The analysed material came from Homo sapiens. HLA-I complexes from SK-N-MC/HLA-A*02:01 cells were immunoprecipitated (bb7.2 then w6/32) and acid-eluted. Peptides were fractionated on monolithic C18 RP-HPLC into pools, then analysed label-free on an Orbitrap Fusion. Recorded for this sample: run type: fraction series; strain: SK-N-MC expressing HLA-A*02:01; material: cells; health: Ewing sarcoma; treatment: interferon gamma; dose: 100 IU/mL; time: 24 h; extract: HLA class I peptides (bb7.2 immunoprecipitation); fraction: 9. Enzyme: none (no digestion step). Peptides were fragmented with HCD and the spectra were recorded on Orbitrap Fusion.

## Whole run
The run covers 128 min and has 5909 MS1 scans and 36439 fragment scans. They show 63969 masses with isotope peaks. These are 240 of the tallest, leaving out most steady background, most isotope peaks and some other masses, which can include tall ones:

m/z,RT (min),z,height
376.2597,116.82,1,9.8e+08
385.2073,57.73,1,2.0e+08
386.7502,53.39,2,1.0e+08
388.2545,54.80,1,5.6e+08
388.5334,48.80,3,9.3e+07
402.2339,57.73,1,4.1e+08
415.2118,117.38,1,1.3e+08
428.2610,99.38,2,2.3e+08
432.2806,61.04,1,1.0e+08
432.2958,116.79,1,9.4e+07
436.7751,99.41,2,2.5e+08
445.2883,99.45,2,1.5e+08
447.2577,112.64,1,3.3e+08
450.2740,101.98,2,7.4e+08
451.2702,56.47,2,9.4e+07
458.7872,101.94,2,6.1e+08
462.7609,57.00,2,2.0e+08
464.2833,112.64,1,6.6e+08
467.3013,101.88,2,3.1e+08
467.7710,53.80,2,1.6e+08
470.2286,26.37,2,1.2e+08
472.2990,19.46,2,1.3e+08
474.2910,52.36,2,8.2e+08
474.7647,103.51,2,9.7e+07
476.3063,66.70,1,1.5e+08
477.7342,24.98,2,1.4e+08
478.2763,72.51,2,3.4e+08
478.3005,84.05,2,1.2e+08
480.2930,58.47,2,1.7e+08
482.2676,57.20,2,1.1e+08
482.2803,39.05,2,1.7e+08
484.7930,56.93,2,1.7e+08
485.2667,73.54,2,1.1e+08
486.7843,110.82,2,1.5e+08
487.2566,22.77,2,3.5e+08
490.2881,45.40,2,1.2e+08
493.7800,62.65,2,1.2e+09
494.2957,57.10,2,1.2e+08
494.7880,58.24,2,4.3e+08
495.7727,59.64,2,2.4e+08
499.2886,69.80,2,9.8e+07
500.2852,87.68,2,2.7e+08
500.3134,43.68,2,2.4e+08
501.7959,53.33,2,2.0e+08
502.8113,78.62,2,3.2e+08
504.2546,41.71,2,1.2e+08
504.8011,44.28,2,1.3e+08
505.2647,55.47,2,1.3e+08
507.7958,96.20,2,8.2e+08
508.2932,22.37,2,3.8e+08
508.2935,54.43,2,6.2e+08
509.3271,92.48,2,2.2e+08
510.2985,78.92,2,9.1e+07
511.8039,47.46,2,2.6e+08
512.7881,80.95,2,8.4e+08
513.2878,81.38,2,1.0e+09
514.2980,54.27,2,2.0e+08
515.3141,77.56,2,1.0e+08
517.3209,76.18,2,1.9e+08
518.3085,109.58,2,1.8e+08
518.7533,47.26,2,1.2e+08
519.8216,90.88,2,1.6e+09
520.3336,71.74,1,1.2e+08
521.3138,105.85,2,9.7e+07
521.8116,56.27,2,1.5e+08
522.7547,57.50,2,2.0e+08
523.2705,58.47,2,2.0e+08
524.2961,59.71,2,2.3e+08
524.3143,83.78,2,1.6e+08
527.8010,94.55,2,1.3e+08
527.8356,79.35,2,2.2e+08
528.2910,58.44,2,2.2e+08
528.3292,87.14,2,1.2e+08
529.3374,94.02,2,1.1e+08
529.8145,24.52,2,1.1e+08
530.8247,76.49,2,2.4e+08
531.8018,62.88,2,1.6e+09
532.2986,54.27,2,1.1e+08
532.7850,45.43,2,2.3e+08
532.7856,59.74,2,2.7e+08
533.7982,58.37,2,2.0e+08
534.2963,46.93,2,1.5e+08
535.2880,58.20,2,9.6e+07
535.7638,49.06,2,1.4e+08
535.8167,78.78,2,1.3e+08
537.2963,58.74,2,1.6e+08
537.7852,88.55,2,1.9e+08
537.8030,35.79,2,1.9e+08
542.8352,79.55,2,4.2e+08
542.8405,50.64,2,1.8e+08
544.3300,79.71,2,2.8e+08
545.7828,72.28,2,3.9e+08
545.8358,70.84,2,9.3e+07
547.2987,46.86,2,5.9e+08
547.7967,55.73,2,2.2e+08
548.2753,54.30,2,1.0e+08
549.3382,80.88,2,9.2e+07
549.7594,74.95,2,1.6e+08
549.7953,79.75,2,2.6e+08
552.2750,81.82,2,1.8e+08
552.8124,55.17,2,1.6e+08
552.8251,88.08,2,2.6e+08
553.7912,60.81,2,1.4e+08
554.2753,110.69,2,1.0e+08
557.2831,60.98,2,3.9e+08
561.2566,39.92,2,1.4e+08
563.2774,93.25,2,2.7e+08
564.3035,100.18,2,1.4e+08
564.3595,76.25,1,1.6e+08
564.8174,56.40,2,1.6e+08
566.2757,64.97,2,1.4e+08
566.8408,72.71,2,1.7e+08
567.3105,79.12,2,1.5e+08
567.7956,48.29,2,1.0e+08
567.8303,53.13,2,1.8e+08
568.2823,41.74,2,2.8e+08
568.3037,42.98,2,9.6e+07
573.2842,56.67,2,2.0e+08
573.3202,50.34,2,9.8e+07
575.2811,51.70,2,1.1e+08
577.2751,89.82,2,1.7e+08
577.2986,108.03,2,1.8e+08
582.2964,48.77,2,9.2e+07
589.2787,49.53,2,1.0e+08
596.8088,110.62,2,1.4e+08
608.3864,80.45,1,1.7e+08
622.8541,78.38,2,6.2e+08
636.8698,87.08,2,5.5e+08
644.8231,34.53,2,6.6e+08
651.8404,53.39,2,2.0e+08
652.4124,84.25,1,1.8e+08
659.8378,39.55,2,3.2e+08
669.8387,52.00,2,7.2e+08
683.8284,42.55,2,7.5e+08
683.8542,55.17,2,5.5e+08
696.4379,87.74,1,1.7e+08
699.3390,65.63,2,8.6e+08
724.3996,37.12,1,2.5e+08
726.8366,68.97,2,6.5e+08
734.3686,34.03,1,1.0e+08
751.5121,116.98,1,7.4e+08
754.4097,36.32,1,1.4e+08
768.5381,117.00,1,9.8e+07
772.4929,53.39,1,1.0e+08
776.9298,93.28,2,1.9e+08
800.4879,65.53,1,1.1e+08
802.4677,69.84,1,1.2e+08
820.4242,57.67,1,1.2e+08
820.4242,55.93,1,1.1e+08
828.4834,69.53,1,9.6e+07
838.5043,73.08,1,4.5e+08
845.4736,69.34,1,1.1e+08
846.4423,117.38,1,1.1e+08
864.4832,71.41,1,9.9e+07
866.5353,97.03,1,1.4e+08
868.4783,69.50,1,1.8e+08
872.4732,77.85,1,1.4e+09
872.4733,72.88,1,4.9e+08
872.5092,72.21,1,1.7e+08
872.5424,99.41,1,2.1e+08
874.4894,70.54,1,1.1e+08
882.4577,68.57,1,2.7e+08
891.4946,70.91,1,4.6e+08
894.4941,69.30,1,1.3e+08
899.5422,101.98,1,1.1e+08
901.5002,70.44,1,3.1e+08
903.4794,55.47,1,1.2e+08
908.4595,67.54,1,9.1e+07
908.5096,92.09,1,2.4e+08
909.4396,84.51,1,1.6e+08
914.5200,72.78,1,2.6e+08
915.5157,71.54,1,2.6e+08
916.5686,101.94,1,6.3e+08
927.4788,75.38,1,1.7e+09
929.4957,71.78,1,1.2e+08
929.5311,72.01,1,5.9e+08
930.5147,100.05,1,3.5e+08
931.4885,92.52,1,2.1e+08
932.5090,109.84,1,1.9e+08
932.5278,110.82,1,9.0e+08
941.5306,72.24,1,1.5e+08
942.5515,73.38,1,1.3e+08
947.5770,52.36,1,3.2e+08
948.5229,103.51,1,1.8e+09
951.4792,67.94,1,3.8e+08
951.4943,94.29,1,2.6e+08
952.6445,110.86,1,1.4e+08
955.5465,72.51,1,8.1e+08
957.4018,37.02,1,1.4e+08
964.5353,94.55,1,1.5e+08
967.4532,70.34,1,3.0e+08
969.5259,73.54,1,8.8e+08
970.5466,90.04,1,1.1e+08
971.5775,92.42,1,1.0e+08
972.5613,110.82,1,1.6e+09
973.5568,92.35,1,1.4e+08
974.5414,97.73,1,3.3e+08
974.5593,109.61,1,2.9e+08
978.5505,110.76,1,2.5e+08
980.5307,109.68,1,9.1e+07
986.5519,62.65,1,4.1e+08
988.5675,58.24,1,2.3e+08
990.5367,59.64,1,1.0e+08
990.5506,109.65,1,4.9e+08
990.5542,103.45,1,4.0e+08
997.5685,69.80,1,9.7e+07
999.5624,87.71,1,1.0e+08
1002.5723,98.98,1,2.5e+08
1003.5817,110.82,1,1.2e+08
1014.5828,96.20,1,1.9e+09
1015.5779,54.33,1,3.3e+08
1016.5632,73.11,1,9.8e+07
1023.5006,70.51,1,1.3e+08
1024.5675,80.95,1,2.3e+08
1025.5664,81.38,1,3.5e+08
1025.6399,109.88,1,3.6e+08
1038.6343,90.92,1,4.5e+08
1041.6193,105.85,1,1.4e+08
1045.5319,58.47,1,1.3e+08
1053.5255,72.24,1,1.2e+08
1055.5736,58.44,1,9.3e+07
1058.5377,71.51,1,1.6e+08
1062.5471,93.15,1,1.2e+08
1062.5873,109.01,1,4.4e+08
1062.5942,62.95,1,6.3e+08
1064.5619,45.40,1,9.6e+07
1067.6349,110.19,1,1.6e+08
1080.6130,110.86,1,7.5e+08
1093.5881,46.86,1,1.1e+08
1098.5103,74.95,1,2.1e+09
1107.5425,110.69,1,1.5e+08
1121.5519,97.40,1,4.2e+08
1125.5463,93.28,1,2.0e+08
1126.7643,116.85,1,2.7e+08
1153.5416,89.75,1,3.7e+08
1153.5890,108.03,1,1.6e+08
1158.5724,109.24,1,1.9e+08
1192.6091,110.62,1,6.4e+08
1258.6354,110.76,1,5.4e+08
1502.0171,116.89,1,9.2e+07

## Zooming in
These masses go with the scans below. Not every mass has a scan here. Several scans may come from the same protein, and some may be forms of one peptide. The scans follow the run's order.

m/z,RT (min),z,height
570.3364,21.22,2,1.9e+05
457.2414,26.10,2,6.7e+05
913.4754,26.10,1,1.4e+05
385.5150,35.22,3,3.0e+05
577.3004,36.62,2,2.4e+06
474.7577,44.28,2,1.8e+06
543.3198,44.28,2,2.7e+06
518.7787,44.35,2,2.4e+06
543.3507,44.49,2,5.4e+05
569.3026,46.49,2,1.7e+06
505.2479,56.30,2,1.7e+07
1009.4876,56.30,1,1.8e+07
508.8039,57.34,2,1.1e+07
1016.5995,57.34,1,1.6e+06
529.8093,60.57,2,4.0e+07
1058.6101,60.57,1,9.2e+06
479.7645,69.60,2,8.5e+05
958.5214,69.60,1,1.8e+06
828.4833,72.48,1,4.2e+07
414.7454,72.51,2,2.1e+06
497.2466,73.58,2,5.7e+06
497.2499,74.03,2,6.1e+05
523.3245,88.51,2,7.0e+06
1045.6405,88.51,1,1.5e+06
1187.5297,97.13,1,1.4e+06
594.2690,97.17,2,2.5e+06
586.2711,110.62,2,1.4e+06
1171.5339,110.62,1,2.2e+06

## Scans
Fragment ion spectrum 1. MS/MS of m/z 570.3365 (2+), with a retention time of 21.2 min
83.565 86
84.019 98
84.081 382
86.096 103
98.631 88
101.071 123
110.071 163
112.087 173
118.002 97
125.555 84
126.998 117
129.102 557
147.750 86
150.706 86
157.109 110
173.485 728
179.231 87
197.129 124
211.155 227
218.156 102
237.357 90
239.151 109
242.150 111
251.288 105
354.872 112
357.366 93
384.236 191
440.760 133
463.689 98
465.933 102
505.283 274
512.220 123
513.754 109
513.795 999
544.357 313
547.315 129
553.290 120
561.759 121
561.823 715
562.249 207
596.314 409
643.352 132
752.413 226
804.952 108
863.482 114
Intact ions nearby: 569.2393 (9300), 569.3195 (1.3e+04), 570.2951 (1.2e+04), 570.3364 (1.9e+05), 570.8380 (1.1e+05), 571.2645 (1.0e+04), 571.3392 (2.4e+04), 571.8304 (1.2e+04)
What each peak is: 84.081 imm K-NH3; 86.096 imm L/I; 101.071 imm Q; 112.087 imm R-NH3; 239.151 b2-NH3; 242.150 y2-H2O; 384.236 b3; 440.760 b7(2+); 544.357 y4; 561.823 prec-NH3(2+); 596.314 b5; 752.413 b6; 863.482 b7-NH3
Rank 1: RVQPDRKQL
Conf.: 0.75
Protein: Limbic system-associated membrane protein (LSAMP, Q13449), if the peptide is right

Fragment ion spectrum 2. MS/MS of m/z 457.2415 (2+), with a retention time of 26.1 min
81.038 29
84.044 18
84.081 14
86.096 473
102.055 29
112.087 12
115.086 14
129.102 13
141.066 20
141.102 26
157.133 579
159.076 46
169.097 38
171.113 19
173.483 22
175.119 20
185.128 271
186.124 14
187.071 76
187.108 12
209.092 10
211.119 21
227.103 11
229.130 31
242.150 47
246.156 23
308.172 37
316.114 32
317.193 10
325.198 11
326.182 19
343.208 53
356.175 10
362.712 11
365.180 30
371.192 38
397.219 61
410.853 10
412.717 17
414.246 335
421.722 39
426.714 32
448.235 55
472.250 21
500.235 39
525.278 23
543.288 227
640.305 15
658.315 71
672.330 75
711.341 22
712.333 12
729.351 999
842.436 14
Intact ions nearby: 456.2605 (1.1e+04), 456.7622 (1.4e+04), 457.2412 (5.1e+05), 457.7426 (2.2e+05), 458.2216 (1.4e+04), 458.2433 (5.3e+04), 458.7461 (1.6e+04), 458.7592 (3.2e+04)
What each peak is: 84.044 imm E-H2O; 86.096 imm L/I; 102.055 imm E; 112.087 imm R-NH3; 141.102 int(PA-CO); 157.133 a2; 159.076 int(GE-CO); 169.097 int(PA); 171.113 int(LG); 185.128 b2; 187.071 int(GE); 209.092 int(EP-H2O); 227.103 int(EP); 229.130 y2-NH3; 242.150 b3; 246.156 y2; 316.114 int(GEE); 317.193 y3; 325.198 int(PAR); 356.175 y7-H2O(2+); 365.180 y7(2+); 371.192 b4; 397.219 y4-NH3; 412.717 b8(2+); 414.246 y4; 421.722 y8(2+); 448.235 prec-H2O(2+); 500.235 b5; 525.278 y5-H2O; 543.288 y5; 672.330 y6; 711.341 y7-H2O; 729.351 y7; 842.436 y8
Rank 1: ALGEEPARA
Conf.: 0.99
Protein: Polycystin-1 (PKD1, P98161)

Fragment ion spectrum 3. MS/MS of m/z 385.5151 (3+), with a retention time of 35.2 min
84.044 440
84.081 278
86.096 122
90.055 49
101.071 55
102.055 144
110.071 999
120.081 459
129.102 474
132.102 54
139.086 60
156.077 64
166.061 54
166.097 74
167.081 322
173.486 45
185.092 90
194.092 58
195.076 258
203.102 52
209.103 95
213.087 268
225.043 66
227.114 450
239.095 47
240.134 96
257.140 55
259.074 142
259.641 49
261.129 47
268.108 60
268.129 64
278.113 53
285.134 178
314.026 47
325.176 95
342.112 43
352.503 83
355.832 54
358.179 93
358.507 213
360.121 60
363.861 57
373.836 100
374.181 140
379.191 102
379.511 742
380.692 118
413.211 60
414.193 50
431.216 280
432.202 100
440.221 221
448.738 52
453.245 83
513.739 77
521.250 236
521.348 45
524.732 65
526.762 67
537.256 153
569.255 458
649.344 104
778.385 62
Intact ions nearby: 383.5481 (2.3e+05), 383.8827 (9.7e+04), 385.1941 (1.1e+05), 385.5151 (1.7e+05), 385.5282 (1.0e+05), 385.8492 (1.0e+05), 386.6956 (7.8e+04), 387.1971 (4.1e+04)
What each peak is: 84.044 imm E-H2O; 84.081 imm K-NH3; 90.055 y1; 101.071 a1; 102.055 imm E; 110.071 imm H; 120.081 imm F; 209.103 y2-H2O; 227.114 y2; 257.140 int(FH-CO); 259.074 b2-NH3; 261.129 y4(2+); 285.134 int(FH); 325.176 y5(2+); 360.121 b3-NH3; 374.181 y3; 379.511 prec-H2O(3+); 380.692 y6-H2O(2+); 431.216 y7-H2O(2+); 432.202 int(FFH); 440.221 y7(2+); 513.739 y8(2+); 521.250 y4; 524.732 b8-NH3(2+); 649.344 y5; 778.385 y6
Rank 1: QM[+15.9949]TEKFFHA
Conf.: 0.99
Protein: Neurofibromin (NF1, P21359)

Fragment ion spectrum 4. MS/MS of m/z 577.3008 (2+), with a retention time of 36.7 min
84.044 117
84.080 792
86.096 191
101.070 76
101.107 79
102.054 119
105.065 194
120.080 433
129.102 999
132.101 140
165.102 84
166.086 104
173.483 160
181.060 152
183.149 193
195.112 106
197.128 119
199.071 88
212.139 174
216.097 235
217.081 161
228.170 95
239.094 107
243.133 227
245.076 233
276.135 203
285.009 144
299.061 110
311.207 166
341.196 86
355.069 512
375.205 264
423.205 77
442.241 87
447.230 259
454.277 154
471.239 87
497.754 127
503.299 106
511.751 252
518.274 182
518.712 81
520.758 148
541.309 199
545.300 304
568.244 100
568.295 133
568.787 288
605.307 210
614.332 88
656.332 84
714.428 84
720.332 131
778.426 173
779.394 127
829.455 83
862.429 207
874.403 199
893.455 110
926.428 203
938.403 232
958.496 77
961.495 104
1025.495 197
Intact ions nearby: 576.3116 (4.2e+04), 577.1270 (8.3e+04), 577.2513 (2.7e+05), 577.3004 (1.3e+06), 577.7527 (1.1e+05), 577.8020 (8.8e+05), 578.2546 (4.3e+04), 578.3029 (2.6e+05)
What each peak is: 84.044 imm E-H2O; 84.080 imm K-NH3; 86.096 imm L/I; 101.070 imm Q; 101.107 a1; 102.054 imm E; 120.080 imm F; 132.101 y1; 228.170 b2; 243.133 y2-H2O; 311.207 b3-CH4SO; 375.205 b3; 423.205 int(M[+15.9949]KF); 447.230 b7(2+); 503.299 b4; 511.751 b8(2+); 545.300 prec-CH4SO(2+); 568.295 prec-H2O(2+); 568.787 prec-NH3(2+); 714.428 b6-CH4SO; 778.426 b6; 779.394 y6; 829.455 b7-CH4SO; 862.429 y7-CH4SO; 893.455 b7; 926.428 y7; 958.496 b8-CH4SO; 961.495 y8-CH4SO; 1025.495 y8
Rank 1: KVM[+15.9949]KFQDEL
Conf.: 0.99
Protein: U2 snRNP-associated SURP motif-containing protein (U2SURP, O15042)

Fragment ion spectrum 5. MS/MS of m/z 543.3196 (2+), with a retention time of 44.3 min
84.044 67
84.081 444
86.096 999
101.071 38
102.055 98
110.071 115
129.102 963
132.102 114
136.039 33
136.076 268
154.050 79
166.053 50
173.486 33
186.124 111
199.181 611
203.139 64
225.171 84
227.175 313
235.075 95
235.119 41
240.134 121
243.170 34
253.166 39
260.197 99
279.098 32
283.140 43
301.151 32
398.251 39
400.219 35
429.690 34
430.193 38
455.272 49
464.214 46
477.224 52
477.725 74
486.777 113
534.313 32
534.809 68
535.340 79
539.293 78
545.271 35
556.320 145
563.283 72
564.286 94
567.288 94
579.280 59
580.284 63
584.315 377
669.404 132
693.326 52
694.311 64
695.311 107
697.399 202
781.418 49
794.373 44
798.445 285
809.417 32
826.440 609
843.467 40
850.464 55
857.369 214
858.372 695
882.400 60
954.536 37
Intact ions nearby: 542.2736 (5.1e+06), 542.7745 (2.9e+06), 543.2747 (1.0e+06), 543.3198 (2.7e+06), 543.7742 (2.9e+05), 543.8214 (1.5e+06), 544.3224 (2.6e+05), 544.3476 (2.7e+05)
What each peak is: 84.044 imm E-H2O; 84.081 imm K-NH3; 86.096 imm L/I; 101.071 imm Q; 102.055 imm E; 132.102 y1; 243.170 y2-NH3; 253.166 b2-NH3; 260.197 y2; 398.251 b3; 455.272 b4; 534.313 prec-H2O(2+); 534.809 prec-NH3(2+); 556.320 a5; 567.288 b5-NH3; 584.315 b5; 669.404 a6; 697.399 b6; 798.445 a7; 809.417 b7-NH3; 826.440 b7; 954.536 b8
Rank 1: RIQGELEKL
Conf.: 0.50
Next best: RLQGELEKL - 0.50
The I/L forms fit the peaks equally well.
Protein: SH3 domain-binding protein 5 (SH3BP5, O60239) (or a close relative)

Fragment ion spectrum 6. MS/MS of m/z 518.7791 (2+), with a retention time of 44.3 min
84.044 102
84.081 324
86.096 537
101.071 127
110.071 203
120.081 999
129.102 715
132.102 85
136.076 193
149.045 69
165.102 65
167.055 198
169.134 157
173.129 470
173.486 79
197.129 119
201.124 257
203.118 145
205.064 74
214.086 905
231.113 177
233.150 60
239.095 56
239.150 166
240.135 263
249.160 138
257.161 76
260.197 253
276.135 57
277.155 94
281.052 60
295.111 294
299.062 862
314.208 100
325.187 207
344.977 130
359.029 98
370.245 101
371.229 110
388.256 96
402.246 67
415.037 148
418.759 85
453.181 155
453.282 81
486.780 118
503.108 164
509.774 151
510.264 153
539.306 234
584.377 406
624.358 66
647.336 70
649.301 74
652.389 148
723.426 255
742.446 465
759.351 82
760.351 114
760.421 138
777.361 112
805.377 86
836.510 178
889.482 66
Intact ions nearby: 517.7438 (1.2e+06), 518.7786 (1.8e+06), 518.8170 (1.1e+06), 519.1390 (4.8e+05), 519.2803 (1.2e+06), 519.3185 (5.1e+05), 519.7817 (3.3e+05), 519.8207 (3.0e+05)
What each peak is: 84.044 imm Q-NH3; 84.081 imm K-NH3; 86.096 imm L/I; 101.071 imm Q; 120.081 imm F; 132.102 y1; 231.113 b2-CH4SO; 260.197 y2; 295.111 b2; 325.187 int(PVQ); 370.245 y3-H2O; 371.229 y3-NH3; 388.256 y3; 453.181 b4; 453.282 int(PVQK); 486.780 prec-CH4SO(2+); 509.774 prec-H2O(2+); 510.264 prec-NH3(2+); 584.377 y5; 649.301 b6; 742.446 y7; 759.351 b7-H2O; 777.361 b7; 889.482 y8
Rank 1: FM[+15.9949]GTPVQKL
Conf.: 0.99
Protein: Proliferation marker protein Ki-67 (MKI67, P46013)
Likely interfering peptide: SLLAIHQRV (2+, m/z 518.82): 201.124 b2; 314.208 b3; 402.246 y3; 539.306 y4; 652.389 y5; 723.426 y6; 836.510 y7

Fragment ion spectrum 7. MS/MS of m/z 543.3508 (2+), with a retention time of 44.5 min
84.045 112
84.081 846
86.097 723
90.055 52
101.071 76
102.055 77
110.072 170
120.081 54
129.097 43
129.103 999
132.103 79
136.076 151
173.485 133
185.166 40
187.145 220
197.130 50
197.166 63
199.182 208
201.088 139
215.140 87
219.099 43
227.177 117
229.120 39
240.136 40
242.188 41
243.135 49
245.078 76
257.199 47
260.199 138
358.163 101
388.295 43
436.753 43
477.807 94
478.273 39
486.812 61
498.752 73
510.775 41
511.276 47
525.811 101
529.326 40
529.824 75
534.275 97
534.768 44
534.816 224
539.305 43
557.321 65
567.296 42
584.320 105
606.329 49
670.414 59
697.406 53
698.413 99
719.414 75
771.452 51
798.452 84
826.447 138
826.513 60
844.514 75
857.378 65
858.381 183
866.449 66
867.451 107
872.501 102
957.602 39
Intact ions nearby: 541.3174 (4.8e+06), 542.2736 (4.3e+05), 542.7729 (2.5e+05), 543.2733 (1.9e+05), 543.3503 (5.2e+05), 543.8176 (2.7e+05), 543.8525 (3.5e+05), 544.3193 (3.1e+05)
What each peak is: 84.045 imm E-H2O; 84.081 imm K-NH3; 86.097 imm L/I; 102.055 imm E; 132.103 y1; 242.188 b2; 260.199 y2; 388.295 y3; 477.807 b8(2+); 670.414 a6; 698.413 b6; 826.513 b7; 844.514 y7; 957.602 y8
Rank 1: KLDELVKKI
Conf.: 0.95
Protein: SH3 domain-binding protein 5 (SH3BP5, O60239)

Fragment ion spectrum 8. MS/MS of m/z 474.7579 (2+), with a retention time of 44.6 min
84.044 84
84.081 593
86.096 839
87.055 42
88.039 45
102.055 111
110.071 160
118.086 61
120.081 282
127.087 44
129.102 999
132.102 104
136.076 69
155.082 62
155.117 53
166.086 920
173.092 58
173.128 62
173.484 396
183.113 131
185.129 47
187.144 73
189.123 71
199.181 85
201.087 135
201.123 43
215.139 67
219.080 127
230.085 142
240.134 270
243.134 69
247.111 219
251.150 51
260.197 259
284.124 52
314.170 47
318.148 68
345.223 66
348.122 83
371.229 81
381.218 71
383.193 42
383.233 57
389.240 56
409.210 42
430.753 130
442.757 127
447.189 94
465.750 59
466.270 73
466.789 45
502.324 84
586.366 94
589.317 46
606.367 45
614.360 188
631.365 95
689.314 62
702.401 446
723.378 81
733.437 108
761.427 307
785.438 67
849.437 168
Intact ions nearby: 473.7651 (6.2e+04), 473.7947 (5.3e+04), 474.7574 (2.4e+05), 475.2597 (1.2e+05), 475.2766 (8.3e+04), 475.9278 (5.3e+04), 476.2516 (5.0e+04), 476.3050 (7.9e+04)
What each peak is: 84.044 imm E-H2O; 84.081 imm K-NH3; 86.096 imm L/I; 102.055 imm E; 132.102 y1; 183.113 b2-CH4SO; 247.111 b2; 260.197 y2; 314.170 int(AEI); 318.148 b3; 348.122 int(M[+15.9949]AE); 371.229 y3-H2O; 383.193 b4-CH4SO; 389.240 y3; 409.210 b7(2+); 442.757 prec-CH4SO(2+); 447.189 b4; 465.750 prec-H2O(2+); 502.324 y4; 631.365 y5; 689.314 b6; 702.401 y6; 785.438 y7-CH4SO; 849.437 y7
Rank 1: VM[+15.9949]AEIEKL
Conf.: 0.99
Protein: rRNA-processing protein FCF1 homolog (FCF1, Q9Y324)

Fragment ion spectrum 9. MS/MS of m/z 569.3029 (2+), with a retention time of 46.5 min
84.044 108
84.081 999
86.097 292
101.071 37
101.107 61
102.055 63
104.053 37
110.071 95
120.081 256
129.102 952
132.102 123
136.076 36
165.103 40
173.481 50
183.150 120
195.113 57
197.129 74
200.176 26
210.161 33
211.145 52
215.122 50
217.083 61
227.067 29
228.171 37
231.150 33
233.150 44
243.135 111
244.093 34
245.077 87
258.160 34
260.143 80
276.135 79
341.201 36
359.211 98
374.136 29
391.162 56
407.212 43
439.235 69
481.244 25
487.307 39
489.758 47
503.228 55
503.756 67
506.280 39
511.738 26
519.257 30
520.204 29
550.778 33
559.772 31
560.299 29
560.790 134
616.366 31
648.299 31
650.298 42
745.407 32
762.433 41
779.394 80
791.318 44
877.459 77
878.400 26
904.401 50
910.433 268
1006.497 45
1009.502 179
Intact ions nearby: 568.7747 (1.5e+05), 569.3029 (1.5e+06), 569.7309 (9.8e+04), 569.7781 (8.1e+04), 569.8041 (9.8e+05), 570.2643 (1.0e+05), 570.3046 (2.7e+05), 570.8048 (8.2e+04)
Compared with scan 4, the neutral mass is about 16.00 Da lighter. The peaks in common include that scan's b2, y1 and y6. Shifted by that mass, divided by the ion's charge: scan 4's b3 to 359.211, b4 to 487.307, b6 to 762.433, b7 to 877.459, b7(2+) to 439.235.
What each peak is: 84.044 imm E-H2O; 84.081 imm K-NH3; 86.097 imm L/I; 101.071 imm Q; 101.107 a1; 102.055 imm E; 104.053 imm M; 120.081 imm F; 132.102 y1; 200.176 a2; 210.161 b2-H2O; 211.145 b2-NH3; 228.171 b2; 243.135 y2-H2O; 341.201 b3-H2O; 359.211 b3; 391.162 int(FQD); 407.212 int(MKF); 439.235 b7(2+); 487.307 b4; 503.756 b8(2+); 506.280 int(VMKF); 519.257 int(KFQD); 520.204 int(FQDE); 560.299 prec-H2O(2+); 560.790 prec-NH3(2+); 616.366 b5-H2O; 745.407 b6-NH3; 762.433 b6; 779.394 y6; 877.459 b7; 910.433 y7; 1006.497 b8; 1009.502 y8
Rank 1: KVMKFQDEL
Conf.: 0.99
Protein: U2 snRNP-associated SURP motif-containing protein (U2SURP, O15042)

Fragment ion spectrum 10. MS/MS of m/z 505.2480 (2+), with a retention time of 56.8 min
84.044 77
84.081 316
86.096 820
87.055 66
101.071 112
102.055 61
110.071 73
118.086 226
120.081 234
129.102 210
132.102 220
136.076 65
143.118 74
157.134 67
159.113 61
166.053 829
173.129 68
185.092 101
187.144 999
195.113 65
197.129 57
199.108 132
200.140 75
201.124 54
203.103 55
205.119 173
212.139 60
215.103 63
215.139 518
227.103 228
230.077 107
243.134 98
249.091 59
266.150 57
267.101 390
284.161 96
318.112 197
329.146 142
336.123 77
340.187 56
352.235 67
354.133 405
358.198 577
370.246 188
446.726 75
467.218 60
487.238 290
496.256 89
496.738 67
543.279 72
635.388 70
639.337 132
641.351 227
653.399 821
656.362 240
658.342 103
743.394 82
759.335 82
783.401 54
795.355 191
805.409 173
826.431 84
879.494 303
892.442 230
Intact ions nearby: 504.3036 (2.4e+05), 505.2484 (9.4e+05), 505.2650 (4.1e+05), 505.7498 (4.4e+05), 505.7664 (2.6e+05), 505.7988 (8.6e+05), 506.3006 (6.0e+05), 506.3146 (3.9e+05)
What each peak is: 86.096 imm L/I; 87.055 imm N; 102.055 y1-CH4SO; 166.053 y1; 173.129 int(IS-CO); 187.144 a2; 197.129 b2-H2O; 201.124 int(IS); 203.103 y2-CH4SO; 215.103 int(VD); 215.139 b2; 230.077 int(DN); 249.091 y2-H2O; 267.101 y2; 329.146 int(VDN); 336.123 y3-H2O; 354.133 y3; 467.218 y4; 496.738 prec-NH3(2+); 543.279 b5; 639.337 b6-NH3; 656.362 b6; 743.394 b7; 795.355 y7; 826.431 b8-H2O
Rank 1: TLVDNISTM[+15.9949]
Conf.: 0.99
Protein: Acyl-coenzyme A thioesterase 13 (ACOT13, Q9NPJ3)
Likely interfering peptide: KIQPSVPEL (2+, m/z 505.80): 132.102 y1; 358.198 y3; 370.246 b3; 641.351 y6; 653.399 b6; 879.494 b8

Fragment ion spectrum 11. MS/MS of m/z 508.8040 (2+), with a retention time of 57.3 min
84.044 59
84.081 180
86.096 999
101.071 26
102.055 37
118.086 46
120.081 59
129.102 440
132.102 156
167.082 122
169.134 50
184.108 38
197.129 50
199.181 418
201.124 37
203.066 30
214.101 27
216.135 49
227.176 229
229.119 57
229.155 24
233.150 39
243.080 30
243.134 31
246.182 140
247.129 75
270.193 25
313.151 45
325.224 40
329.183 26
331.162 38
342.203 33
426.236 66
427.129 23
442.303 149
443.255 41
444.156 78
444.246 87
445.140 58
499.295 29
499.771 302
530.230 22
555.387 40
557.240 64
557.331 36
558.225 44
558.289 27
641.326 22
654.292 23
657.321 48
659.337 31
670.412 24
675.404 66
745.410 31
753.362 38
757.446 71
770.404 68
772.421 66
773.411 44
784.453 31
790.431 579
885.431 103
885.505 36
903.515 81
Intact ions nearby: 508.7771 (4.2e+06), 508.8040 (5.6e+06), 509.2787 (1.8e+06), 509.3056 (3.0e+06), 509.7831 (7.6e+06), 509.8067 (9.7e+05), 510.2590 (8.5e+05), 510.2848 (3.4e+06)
What each peak is: 84.081 imm K-NH3; 86.096 imm L/I; 132.102 y1; 199.181 a2; 201.124 int(LD-CO); 203.066 int(DS); 216.135 int(SK); 227.176 b2; 229.119 int(LD); 233.150 y2; 313.151 int(DSK-H2O); 329.183 y3-H2O; 331.162 int(DSK); 342.203 b3; 443.255 b8(2+); 444.246 int(LDSK); 557.331 b5; 670.412 b6; 675.404 y6; 772.421 y7-H2O; 773.411 y7-NH3; 784.453 b7; 790.431 y7; 885.505 b8; 903.515 y8
Rank 1: LLDSKINTL
Conf.: 0.99
Protein: Neurofibromin (NF1, P21359)

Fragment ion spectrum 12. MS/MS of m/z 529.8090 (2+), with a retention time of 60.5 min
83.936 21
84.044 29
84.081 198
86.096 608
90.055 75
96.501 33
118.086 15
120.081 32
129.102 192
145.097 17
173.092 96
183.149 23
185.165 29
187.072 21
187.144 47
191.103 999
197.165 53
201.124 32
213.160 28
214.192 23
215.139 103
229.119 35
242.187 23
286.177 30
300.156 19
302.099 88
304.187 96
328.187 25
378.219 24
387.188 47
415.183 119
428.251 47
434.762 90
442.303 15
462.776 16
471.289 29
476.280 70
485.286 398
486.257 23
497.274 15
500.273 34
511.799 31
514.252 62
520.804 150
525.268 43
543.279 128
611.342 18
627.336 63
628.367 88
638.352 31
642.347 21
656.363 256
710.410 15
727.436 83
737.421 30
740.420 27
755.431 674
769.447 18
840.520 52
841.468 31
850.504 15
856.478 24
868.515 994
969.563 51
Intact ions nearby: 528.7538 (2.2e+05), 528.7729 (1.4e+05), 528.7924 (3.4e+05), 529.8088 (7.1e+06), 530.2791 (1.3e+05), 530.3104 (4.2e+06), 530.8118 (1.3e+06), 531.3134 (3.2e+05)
What each peak is: 84.044 imm E-H2O; 84.081 imm K-NH3; 86.096 imm L/I; 90.055 y1; 173.092 y2-H2O; 185.165 int(IV-CO); 187.072 int(GE); 187.144 int(IT-CO); 191.103 y2; 201.124 int(DI-CO); 213.160 int(IV); 214.192 a2; 215.139 int(IT); 229.119 int(DI); 242.187 b2; 286.177 y3-H2O; 300.156 int(LGE); 302.099 int(GED); 304.187 y3; 328.187 int(DIV); 378.219 b7(2+); 415.183 int(LGED); 428.251 b4; 434.762 b8(2+); 476.280 b9-H2O(2+); 485.286 b9(2+); 520.804 prec-H2O(2+); 525.268 b5-H2O; 543.279 b5; 628.367 a6; 638.352 b6-H2O; 656.363 b6; 727.436 a7; 737.421 b7-H2O; 755.431 b7; 840.520 a8; 850.504 b8-H2O; 868.515 b8; 969.563 b9
Rank 1: KLGEDIVITA
Conf.: 0.99
Protein: Acyl-coenzyme A thioesterase 13 (ACOT13, Q9NPJ3)

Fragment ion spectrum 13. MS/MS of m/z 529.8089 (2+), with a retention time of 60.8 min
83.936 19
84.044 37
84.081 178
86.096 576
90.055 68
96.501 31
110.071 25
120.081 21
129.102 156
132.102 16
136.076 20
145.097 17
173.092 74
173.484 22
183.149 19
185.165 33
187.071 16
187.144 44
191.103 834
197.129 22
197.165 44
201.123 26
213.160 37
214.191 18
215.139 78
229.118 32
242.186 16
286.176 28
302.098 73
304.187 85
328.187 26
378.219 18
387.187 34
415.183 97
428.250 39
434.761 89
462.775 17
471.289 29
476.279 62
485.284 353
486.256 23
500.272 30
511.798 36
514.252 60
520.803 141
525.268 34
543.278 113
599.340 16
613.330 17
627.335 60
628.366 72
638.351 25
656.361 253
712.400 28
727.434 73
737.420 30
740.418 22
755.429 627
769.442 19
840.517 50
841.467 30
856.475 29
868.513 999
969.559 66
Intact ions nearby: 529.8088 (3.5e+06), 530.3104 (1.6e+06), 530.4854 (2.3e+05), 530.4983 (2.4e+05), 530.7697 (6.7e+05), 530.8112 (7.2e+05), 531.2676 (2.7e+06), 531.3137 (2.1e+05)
Same precursor as scan 12 and at about the same time. Shared peaks include scan 12's b7(2+), b8, b8(2+), b9, b9(2+), y1, y2 and y3.
What each peak is: 84.044 imm E-H2O; 84.081 imm K-NH3; 86.096 imm L/I; 90.055 y1; 173.092 y2-H2O; 185.165 int(IV-CO); 187.071 int(GE); 187.144 int(IT-CO); 191.103 y2; 197.129 int(IT-H2O); 201.123 int(DI-CO); 213.160 int(IV); 214.191 a2; 215.139 int(IT); 229.118 int(DI); 242.186 b2; 286.176 y3-H2O; 302.098 int(GED); 304.187 y3; 328.187 int(DIV); 378.219 b7(2+); 415.183 int(LGED); 428.250 b4; 434.761 b8(2+); 476.279 b9-H2O(2+); 485.284 b9(2+); 520.803 prec-H2O(2+); 525.268 b5-H2O; 543.278 b5; 628.366 a6; 638.351 b6-H2O; 656.361 b6; 727.434 a7; 737.420 b7-H2O; 755.429 b7; 840.517 a8; 868.513 b8; 969.559 b9
Rank 1: KLGEDIVITA
Conf.: 0.99
Protein: Acyl-coenzyme A thioesterase 13 (ACOT13, Q9NPJ3)

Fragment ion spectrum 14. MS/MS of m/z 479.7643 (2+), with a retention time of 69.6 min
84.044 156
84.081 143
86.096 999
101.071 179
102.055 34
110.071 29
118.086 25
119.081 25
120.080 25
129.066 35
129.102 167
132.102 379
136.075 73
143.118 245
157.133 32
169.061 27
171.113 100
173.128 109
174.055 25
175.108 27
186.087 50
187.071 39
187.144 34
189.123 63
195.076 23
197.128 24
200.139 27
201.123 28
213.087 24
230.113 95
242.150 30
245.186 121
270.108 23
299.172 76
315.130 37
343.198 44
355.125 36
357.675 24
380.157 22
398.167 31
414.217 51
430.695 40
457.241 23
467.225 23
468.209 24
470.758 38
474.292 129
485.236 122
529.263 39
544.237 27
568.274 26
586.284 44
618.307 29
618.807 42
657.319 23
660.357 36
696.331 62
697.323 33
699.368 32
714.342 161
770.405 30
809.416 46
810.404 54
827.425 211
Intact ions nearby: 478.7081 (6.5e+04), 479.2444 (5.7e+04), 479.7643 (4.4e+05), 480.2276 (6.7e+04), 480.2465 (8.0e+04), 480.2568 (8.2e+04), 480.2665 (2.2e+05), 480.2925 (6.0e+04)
What each peak is: 84.044 imm E-H2O; 86.096 imm L/I; 101.071 imm Q; 102.055 imm E; 132.102 y1; 143.118 a2; 169.061 int(GE-H2O); 171.113 b2; 186.087 int(QG); 187.071 int(GE); 230.113 int(TQ); 242.150 int(LQ); 245.186 y2; 299.172 b3; 315.130 int(QGE); 343.198 int(TQL); 457.241 a5; 467.225 b5-H2O; 468.209 b5-NH3; 470.758 prec-H2O(2+); 474.292 y4; 485.236 b5; 568.274 b6-H2O; 586.284 b6; 660.357 y6; 696.331 b7-H2O; 714.342 b7; 770.405 y7-H2O; 809.416 b8-H2O; 810.404 b8-NH3; 827.425 b8
Rank 1: GLQGETQLL
Conf.: 0.99
Protein: Proliferation marker protein Ki-67 (MKI67, P46013)

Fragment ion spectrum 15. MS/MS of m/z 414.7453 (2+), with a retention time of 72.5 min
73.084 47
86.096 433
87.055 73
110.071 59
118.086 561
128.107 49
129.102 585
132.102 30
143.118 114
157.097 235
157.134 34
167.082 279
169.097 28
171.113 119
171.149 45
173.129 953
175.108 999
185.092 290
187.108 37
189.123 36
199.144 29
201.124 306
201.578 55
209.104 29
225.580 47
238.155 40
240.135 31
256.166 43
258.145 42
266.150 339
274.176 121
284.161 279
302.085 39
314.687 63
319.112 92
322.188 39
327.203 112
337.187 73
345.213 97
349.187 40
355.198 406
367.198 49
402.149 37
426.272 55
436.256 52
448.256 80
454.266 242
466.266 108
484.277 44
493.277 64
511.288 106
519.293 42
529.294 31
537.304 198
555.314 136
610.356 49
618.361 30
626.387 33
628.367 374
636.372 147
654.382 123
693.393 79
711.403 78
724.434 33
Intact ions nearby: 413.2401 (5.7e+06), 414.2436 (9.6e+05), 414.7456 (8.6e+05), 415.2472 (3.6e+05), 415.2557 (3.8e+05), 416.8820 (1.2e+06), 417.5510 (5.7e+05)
What each peak is: 86.096 imm L/I; 118.086 y1; 143.118 int(VA-CO); 157.097 y2-H2O; 167.082 int(PS-H2O); 169.097 int(SV-H2O); 171.113 int(VA); 173.129 a2; 175.108 y2; 185.092 int(PS); 187.108 int(SV); 201.124 b2; 240.135 int(SVA-H2O); 256.166 y3-H2O; 258.145 int(SVA); 266.150 int(PSV-H2O); 274.176 y3; 284.161 int(PSV); 327.203 y4-H2O; 345.213 y4; 355.198 int(PSVA); 367.198 b4-H2O; 454.266 int(PSVAV); 466.266 b5-H2O; 484.277 b5; 511.288 int(PSVAVG); 537.304 b6-H2O; 555.314 b6; 610.356 y7-H2O; 626.387 a7; 628.367 y7; 636.372 b7-H2O; 654.382 b7; 693.393 b8-H2O; 711.403 b8
Rank 1: SLPSVAVGV
Conf.: 0.99
Protein: Polycystin-1 (PKD1, P98161)

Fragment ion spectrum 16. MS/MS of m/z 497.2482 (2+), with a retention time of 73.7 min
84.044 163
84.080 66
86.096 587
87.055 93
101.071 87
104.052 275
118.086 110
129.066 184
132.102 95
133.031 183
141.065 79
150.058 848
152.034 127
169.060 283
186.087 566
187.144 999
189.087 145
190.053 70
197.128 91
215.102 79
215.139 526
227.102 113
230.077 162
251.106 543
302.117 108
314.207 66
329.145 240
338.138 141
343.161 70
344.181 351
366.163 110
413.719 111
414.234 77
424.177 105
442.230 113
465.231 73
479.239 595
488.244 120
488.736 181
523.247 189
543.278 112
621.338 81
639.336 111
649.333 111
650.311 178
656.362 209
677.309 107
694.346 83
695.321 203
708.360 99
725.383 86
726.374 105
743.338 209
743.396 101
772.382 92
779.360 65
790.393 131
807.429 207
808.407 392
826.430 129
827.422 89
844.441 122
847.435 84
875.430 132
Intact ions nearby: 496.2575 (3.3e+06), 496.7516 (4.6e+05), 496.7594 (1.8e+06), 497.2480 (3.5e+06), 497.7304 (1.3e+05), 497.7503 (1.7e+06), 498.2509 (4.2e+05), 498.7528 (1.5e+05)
Relative to scan 10, the neutral mass is about 16.00 Da lighter. Recurring here: scan 10's b2, b5, b6 and b7. Moved by the same mass: scan 10's y1 to 150.058, y2 to 251.106, y3 to 338.138, y7 to 779.360.
What each peak is: 86.096 imm L/I; 87.055 imm N; 104.052 imm M; 150.058 y1; 187.144 a2; 189.087 int(ST); 197.128 b2-H2O; 215.102 int(VD); 215.139 b2; 230.077 int(DN); 251.106 y2; 314.207 b3; 329.145 int(VDN); 338.138 y3; 343.161 int(DNI); 442.230 int(LVDN); 488.244 prec-H2O(2+); 488.736 prec-NH3(2+); 543.278 b5; 639.336 b6-NH3; 656.362 b6; 725.383 b7-H2O; 726.374 b7-NH3; 743.396 b7; 779.360 y7; 826.430 b8-H2O; 827.422 b8-NH3; 844.441 b8
Rank 1: TLVDNISTM
Conf.: 0.99
Protein: Acyl-coenzyme A thioesterase 13 (ACOT13, Q9NPJ3)

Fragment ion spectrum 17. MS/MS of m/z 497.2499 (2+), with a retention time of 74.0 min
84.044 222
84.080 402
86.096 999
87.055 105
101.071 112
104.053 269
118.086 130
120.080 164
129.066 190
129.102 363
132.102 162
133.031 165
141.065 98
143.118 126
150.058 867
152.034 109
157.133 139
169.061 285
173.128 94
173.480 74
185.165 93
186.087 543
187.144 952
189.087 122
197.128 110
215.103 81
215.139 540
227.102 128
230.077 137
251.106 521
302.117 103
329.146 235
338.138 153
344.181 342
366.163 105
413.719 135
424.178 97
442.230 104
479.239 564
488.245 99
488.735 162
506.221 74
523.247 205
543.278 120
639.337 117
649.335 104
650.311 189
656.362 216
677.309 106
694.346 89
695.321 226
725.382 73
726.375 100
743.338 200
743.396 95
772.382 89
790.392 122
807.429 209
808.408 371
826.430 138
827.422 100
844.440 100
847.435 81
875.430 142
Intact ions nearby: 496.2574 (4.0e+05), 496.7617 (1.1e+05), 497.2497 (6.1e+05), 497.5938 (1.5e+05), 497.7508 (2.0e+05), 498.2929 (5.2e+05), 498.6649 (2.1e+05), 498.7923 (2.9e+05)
Same precursor as scan 16 and at about the same time. The peaks in common include that scan's b2, b5, b6, b7, b8, y1, y2 and y3.
What each peak is: 86.096 imm L/I; 87.055 imm N; 104.053 imm M; 150.058 y1; 187.144 a2; 189.087 int(ST); 197.128 b2-H2O; 215.103 int(VD); 215.139 b2; 230.077 int(DN); 251.106 y2; 329.146 int(VDN); 338.138 y3; 442.230 int(LVDN); 488.245 prec-H2O(2+); 488.735 prec-NH3(2+); 543.278 b5; 639.337 b6-NH3; 656.362 b6; 725.382 b7-H2O; 743.396 b7; 826.430 b8-H2O; 827.422 b8-NH3; 844.440 b8
Rank 1: TLVDNISTM
Conf.: 0.99
Protein: Acyl-coenzyme A thioesterase 13 (ACOT13, Q9NPJ3)

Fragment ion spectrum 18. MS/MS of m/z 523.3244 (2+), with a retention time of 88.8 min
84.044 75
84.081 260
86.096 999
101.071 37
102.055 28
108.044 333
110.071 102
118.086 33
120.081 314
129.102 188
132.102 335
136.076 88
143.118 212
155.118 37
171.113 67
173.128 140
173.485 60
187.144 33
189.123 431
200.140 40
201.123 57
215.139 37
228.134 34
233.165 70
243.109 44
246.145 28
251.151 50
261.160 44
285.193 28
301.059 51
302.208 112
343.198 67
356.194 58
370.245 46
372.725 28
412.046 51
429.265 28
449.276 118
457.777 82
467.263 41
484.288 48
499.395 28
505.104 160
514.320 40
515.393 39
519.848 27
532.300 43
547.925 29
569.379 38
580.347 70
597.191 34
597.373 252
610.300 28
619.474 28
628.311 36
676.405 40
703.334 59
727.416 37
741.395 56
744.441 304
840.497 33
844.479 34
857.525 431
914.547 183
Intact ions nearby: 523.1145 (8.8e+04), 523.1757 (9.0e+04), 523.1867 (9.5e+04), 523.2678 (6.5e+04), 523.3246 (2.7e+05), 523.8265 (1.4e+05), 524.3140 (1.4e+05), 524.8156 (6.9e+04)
What each peak is: 84.044 imm Q-NH3; 84.081 imm K-NH3; 86.096 imm L/I; 101.071 imm Q; 120.081 imm F; 132.102 y1; 171.113 y2-H2O; 189.123 y2; 200.140 int(NI-CO); 228.134 int(NI); 233.165 int(IF-CO); 243.109 int(QN); 261.160 int(IF); 302.208 y3; 356.194 int(LQN); 370.245 b3; 372.725 b6(2+); 429.265 b7(2+); 449.276 y4; 457.777 b8(2+); 467.263 b4-NH3; 484.288 b4; 514.320 prec-H2O(2+); 569.379 a5; 580.347 b5-NH3; 597.373 b5; 676.405 y6; 727.416 b6-NH3; 744.441 b6; 840.497 b7-NH3; 857.525 b7; 914.547 b8
Rank 1: KLQNIFLGL
Conf.: 0.99
Protein: U2 snRNP-associated SURP motif-containing protein (U2SURP, O15042)

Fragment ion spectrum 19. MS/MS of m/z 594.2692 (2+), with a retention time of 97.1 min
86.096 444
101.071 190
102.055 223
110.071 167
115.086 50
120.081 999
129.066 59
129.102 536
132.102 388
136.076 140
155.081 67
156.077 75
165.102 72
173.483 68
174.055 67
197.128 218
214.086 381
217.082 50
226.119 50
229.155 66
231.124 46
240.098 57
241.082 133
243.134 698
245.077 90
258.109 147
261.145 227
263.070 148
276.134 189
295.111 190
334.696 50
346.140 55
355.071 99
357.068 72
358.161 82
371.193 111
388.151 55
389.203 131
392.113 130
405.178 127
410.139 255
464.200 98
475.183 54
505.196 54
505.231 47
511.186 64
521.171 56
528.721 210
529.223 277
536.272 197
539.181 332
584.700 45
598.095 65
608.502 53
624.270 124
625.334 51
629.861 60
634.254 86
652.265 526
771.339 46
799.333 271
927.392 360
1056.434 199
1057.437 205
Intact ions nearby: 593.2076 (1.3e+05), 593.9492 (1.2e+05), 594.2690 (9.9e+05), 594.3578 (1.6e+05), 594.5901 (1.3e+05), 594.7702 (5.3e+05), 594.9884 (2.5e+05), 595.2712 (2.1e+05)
What each peak is: 86.096 imm L/I; 101.071 imm Q; 102.055 imm E; 120.081 imm F; 132.102 y1; 217.082 int(DE-CO); 240.098 int(QE-H2O); 243.134 y2-H2O; 245.077 int(DE); 258.109 int(QE); 261.145 y2; 263.070 int(M[+15.9949]D); 276.134 int(FQ); 295.111 b2; 346.140 b3-CH4SO; 358.161 int(DEI); 371.193 y3-H2O; 389.203 y3; 392.113 int(M[+15.9949]DE); 405.178 int(FQE); 410.139 b3; 475.183 b4-CH4SO; 505.196 int(M[+15.9949]DEI); 505.231 int(DEIF); 511.186 a4; 521.171 b4-H2O; 536.272 y4; 539.181 b4; 624.270 a5; 634.254 b5-H2O; 652.265 b5; 771.339 a6; 799.333 b6; 927.392 b7; 1056.434 b8; 1057.437 b8 iso1
Rank 1: FM[+15.9949]DEIFQEL
Conf.: 0.99
Protein: Rab-like protein 2A (RABL2A, Q9UBK7) (or a close relative)

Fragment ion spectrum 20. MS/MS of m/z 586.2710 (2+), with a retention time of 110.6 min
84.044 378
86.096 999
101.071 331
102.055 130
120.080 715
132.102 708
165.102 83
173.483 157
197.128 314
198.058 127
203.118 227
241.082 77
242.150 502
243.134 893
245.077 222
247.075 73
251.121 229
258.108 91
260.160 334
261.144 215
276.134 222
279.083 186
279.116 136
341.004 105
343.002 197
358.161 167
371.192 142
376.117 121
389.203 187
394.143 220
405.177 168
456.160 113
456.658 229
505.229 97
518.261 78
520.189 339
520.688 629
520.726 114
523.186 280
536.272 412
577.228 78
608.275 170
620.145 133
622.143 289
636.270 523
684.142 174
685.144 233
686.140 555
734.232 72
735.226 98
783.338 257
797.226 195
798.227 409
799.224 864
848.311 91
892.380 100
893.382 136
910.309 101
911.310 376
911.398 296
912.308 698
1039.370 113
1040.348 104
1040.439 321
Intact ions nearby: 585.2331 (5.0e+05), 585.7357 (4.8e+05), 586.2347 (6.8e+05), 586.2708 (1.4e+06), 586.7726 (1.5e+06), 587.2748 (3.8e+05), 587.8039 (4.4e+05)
Against scan 19, this peptide measures about 16.00 Da lighter. Shared peaks include scan 19's y1, y2, y3 and y4. Shifted by that mass: that scan's b2 to 279.116, b3 to 394.143, b4 to 523.186, b5 to 636.270, b6 to 783.338.
What each peak is: 84.044 imm E-H2O; 86.096 imm L/I; 101.071 imm Q; 102.055 imm E; 120.080 imm F; 132.102 y1; 243.134 y2-H2O; 251.121 a2; 261.144 y2; 279.116 b2; 358.161 int(DEI); 371.192 y3-H2O; 376.117 int(MDE); 389.203 y3; 394.143 b3; 405.177 int(FQE); 505.229 int(DEIF); 518.261 y4-H2O; 523.186 b4; 536.272 y4; 608.275 a5; 636.270 b5; 783.338 b6; 893.382 b7-H2O; 911.398 b7; 1040.439 b8
Rank 1: FMDEIFQEL
Conf.: 0.99
Protein: Rab-like protein 2A (RABL2A, Q9UBK7) (or a close relative)

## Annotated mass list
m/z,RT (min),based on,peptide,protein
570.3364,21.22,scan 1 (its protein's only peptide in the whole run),RVQPDRKQL (uncertain),"LSAMP, if the peptide is right (rests on one peptide)"
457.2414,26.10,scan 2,ALGEEPARA,PKD1
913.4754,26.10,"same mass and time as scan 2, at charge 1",ALGEEPARA,PKD1
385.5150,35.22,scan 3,QM[+15.9949]TEKFFHA,NF1
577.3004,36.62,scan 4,KVM[+15.9949]KFQDEL,U2SURP
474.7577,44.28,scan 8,VM[+15.9949]AEIEKL,FCF1
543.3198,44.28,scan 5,RIQGELEKL (I or L uncertain),SH3BP5 (or a close relative)
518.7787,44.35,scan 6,FM[+15.9949]GTPVQKL,MKI67
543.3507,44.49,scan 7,KLDELVKKI,SH3BP5
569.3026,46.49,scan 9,KVMKFQDEL,U2SURP
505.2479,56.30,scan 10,TLVDNISTM[+15.9949],ACOT13
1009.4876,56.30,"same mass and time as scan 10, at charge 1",TLVDNISTM[+15.9949],ACOT13
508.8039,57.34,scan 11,LLDSKINTL,NF1
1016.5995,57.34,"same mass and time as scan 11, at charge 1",LLDSKINTL,NF1
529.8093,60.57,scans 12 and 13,KLGEDIVITA,ACOT13
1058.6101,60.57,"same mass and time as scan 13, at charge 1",KLGEDIVITA,ACOT13
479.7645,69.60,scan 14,GLQGETQLL,MKI67
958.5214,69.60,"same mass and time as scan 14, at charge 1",GLQGETQLL,MKI67
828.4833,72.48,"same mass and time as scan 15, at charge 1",SLPSVAVGV,PKD1
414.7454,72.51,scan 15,SLPSVAVGV,PKD1
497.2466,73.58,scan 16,TLVDNISTM,ACOT13
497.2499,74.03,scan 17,TLVDNISTM,ACOT13
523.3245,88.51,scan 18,KLQNIFLGL,U2SURP
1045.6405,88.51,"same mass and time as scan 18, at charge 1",KLQNIFLGL,U2SURP
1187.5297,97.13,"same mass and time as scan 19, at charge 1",FM[+15.9949]DEIFQEL,RABL2A (or a close relative)
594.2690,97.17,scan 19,FM[+15.9949]DEIFQEL,RABL2A (or a close relative)
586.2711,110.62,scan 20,FMDEIFQEL,RABL2A (or a close relative)
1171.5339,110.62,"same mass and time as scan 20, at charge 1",FMDEIFQEL,RABL2A (or a close relative)

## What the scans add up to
- Scans 2 and 15: 2 peptides of Polycystin-1 (PKD1, P98161). These scans cover residues 393-401 and 1125-1133 of its 4303 residues.
- Scans 3 and 11: 2 peptides of Neurofibromin (NF1, P21359). These scans cover residues 1341-1349 and 2660-2668 of its 2839 residues.
- Scans 4, 9 and 18: 2 peptides of U2 snRNP-associated SURP motif-containing protein (U2SURP, O15042). These scans cover residues 670-678 and 850-858 of its 1029 residues.
- Scans 5 and 7: 2 peptides of SH3 domain-binding protein 5 (SH3BP5, O60239). These scans cover residues 44-52 and 83-91 of its 455 residues. 1 of the peptides could also come from a close relative.
- Scans 6 and 14: 2 peptides of Proliferation marker protein Ki-67 (MKI67, P46013). These scans cover residues 279-287 and 1190-1198 of its 3256 residues.
- Scans 10, 12, 13, 16 and 17: 2 peptides of Acyl-coenzyme A thioesterase 13 (ACOT13, Q9NPJ3). These scans cover residues 62-70 and 95-104 of its 140 residues.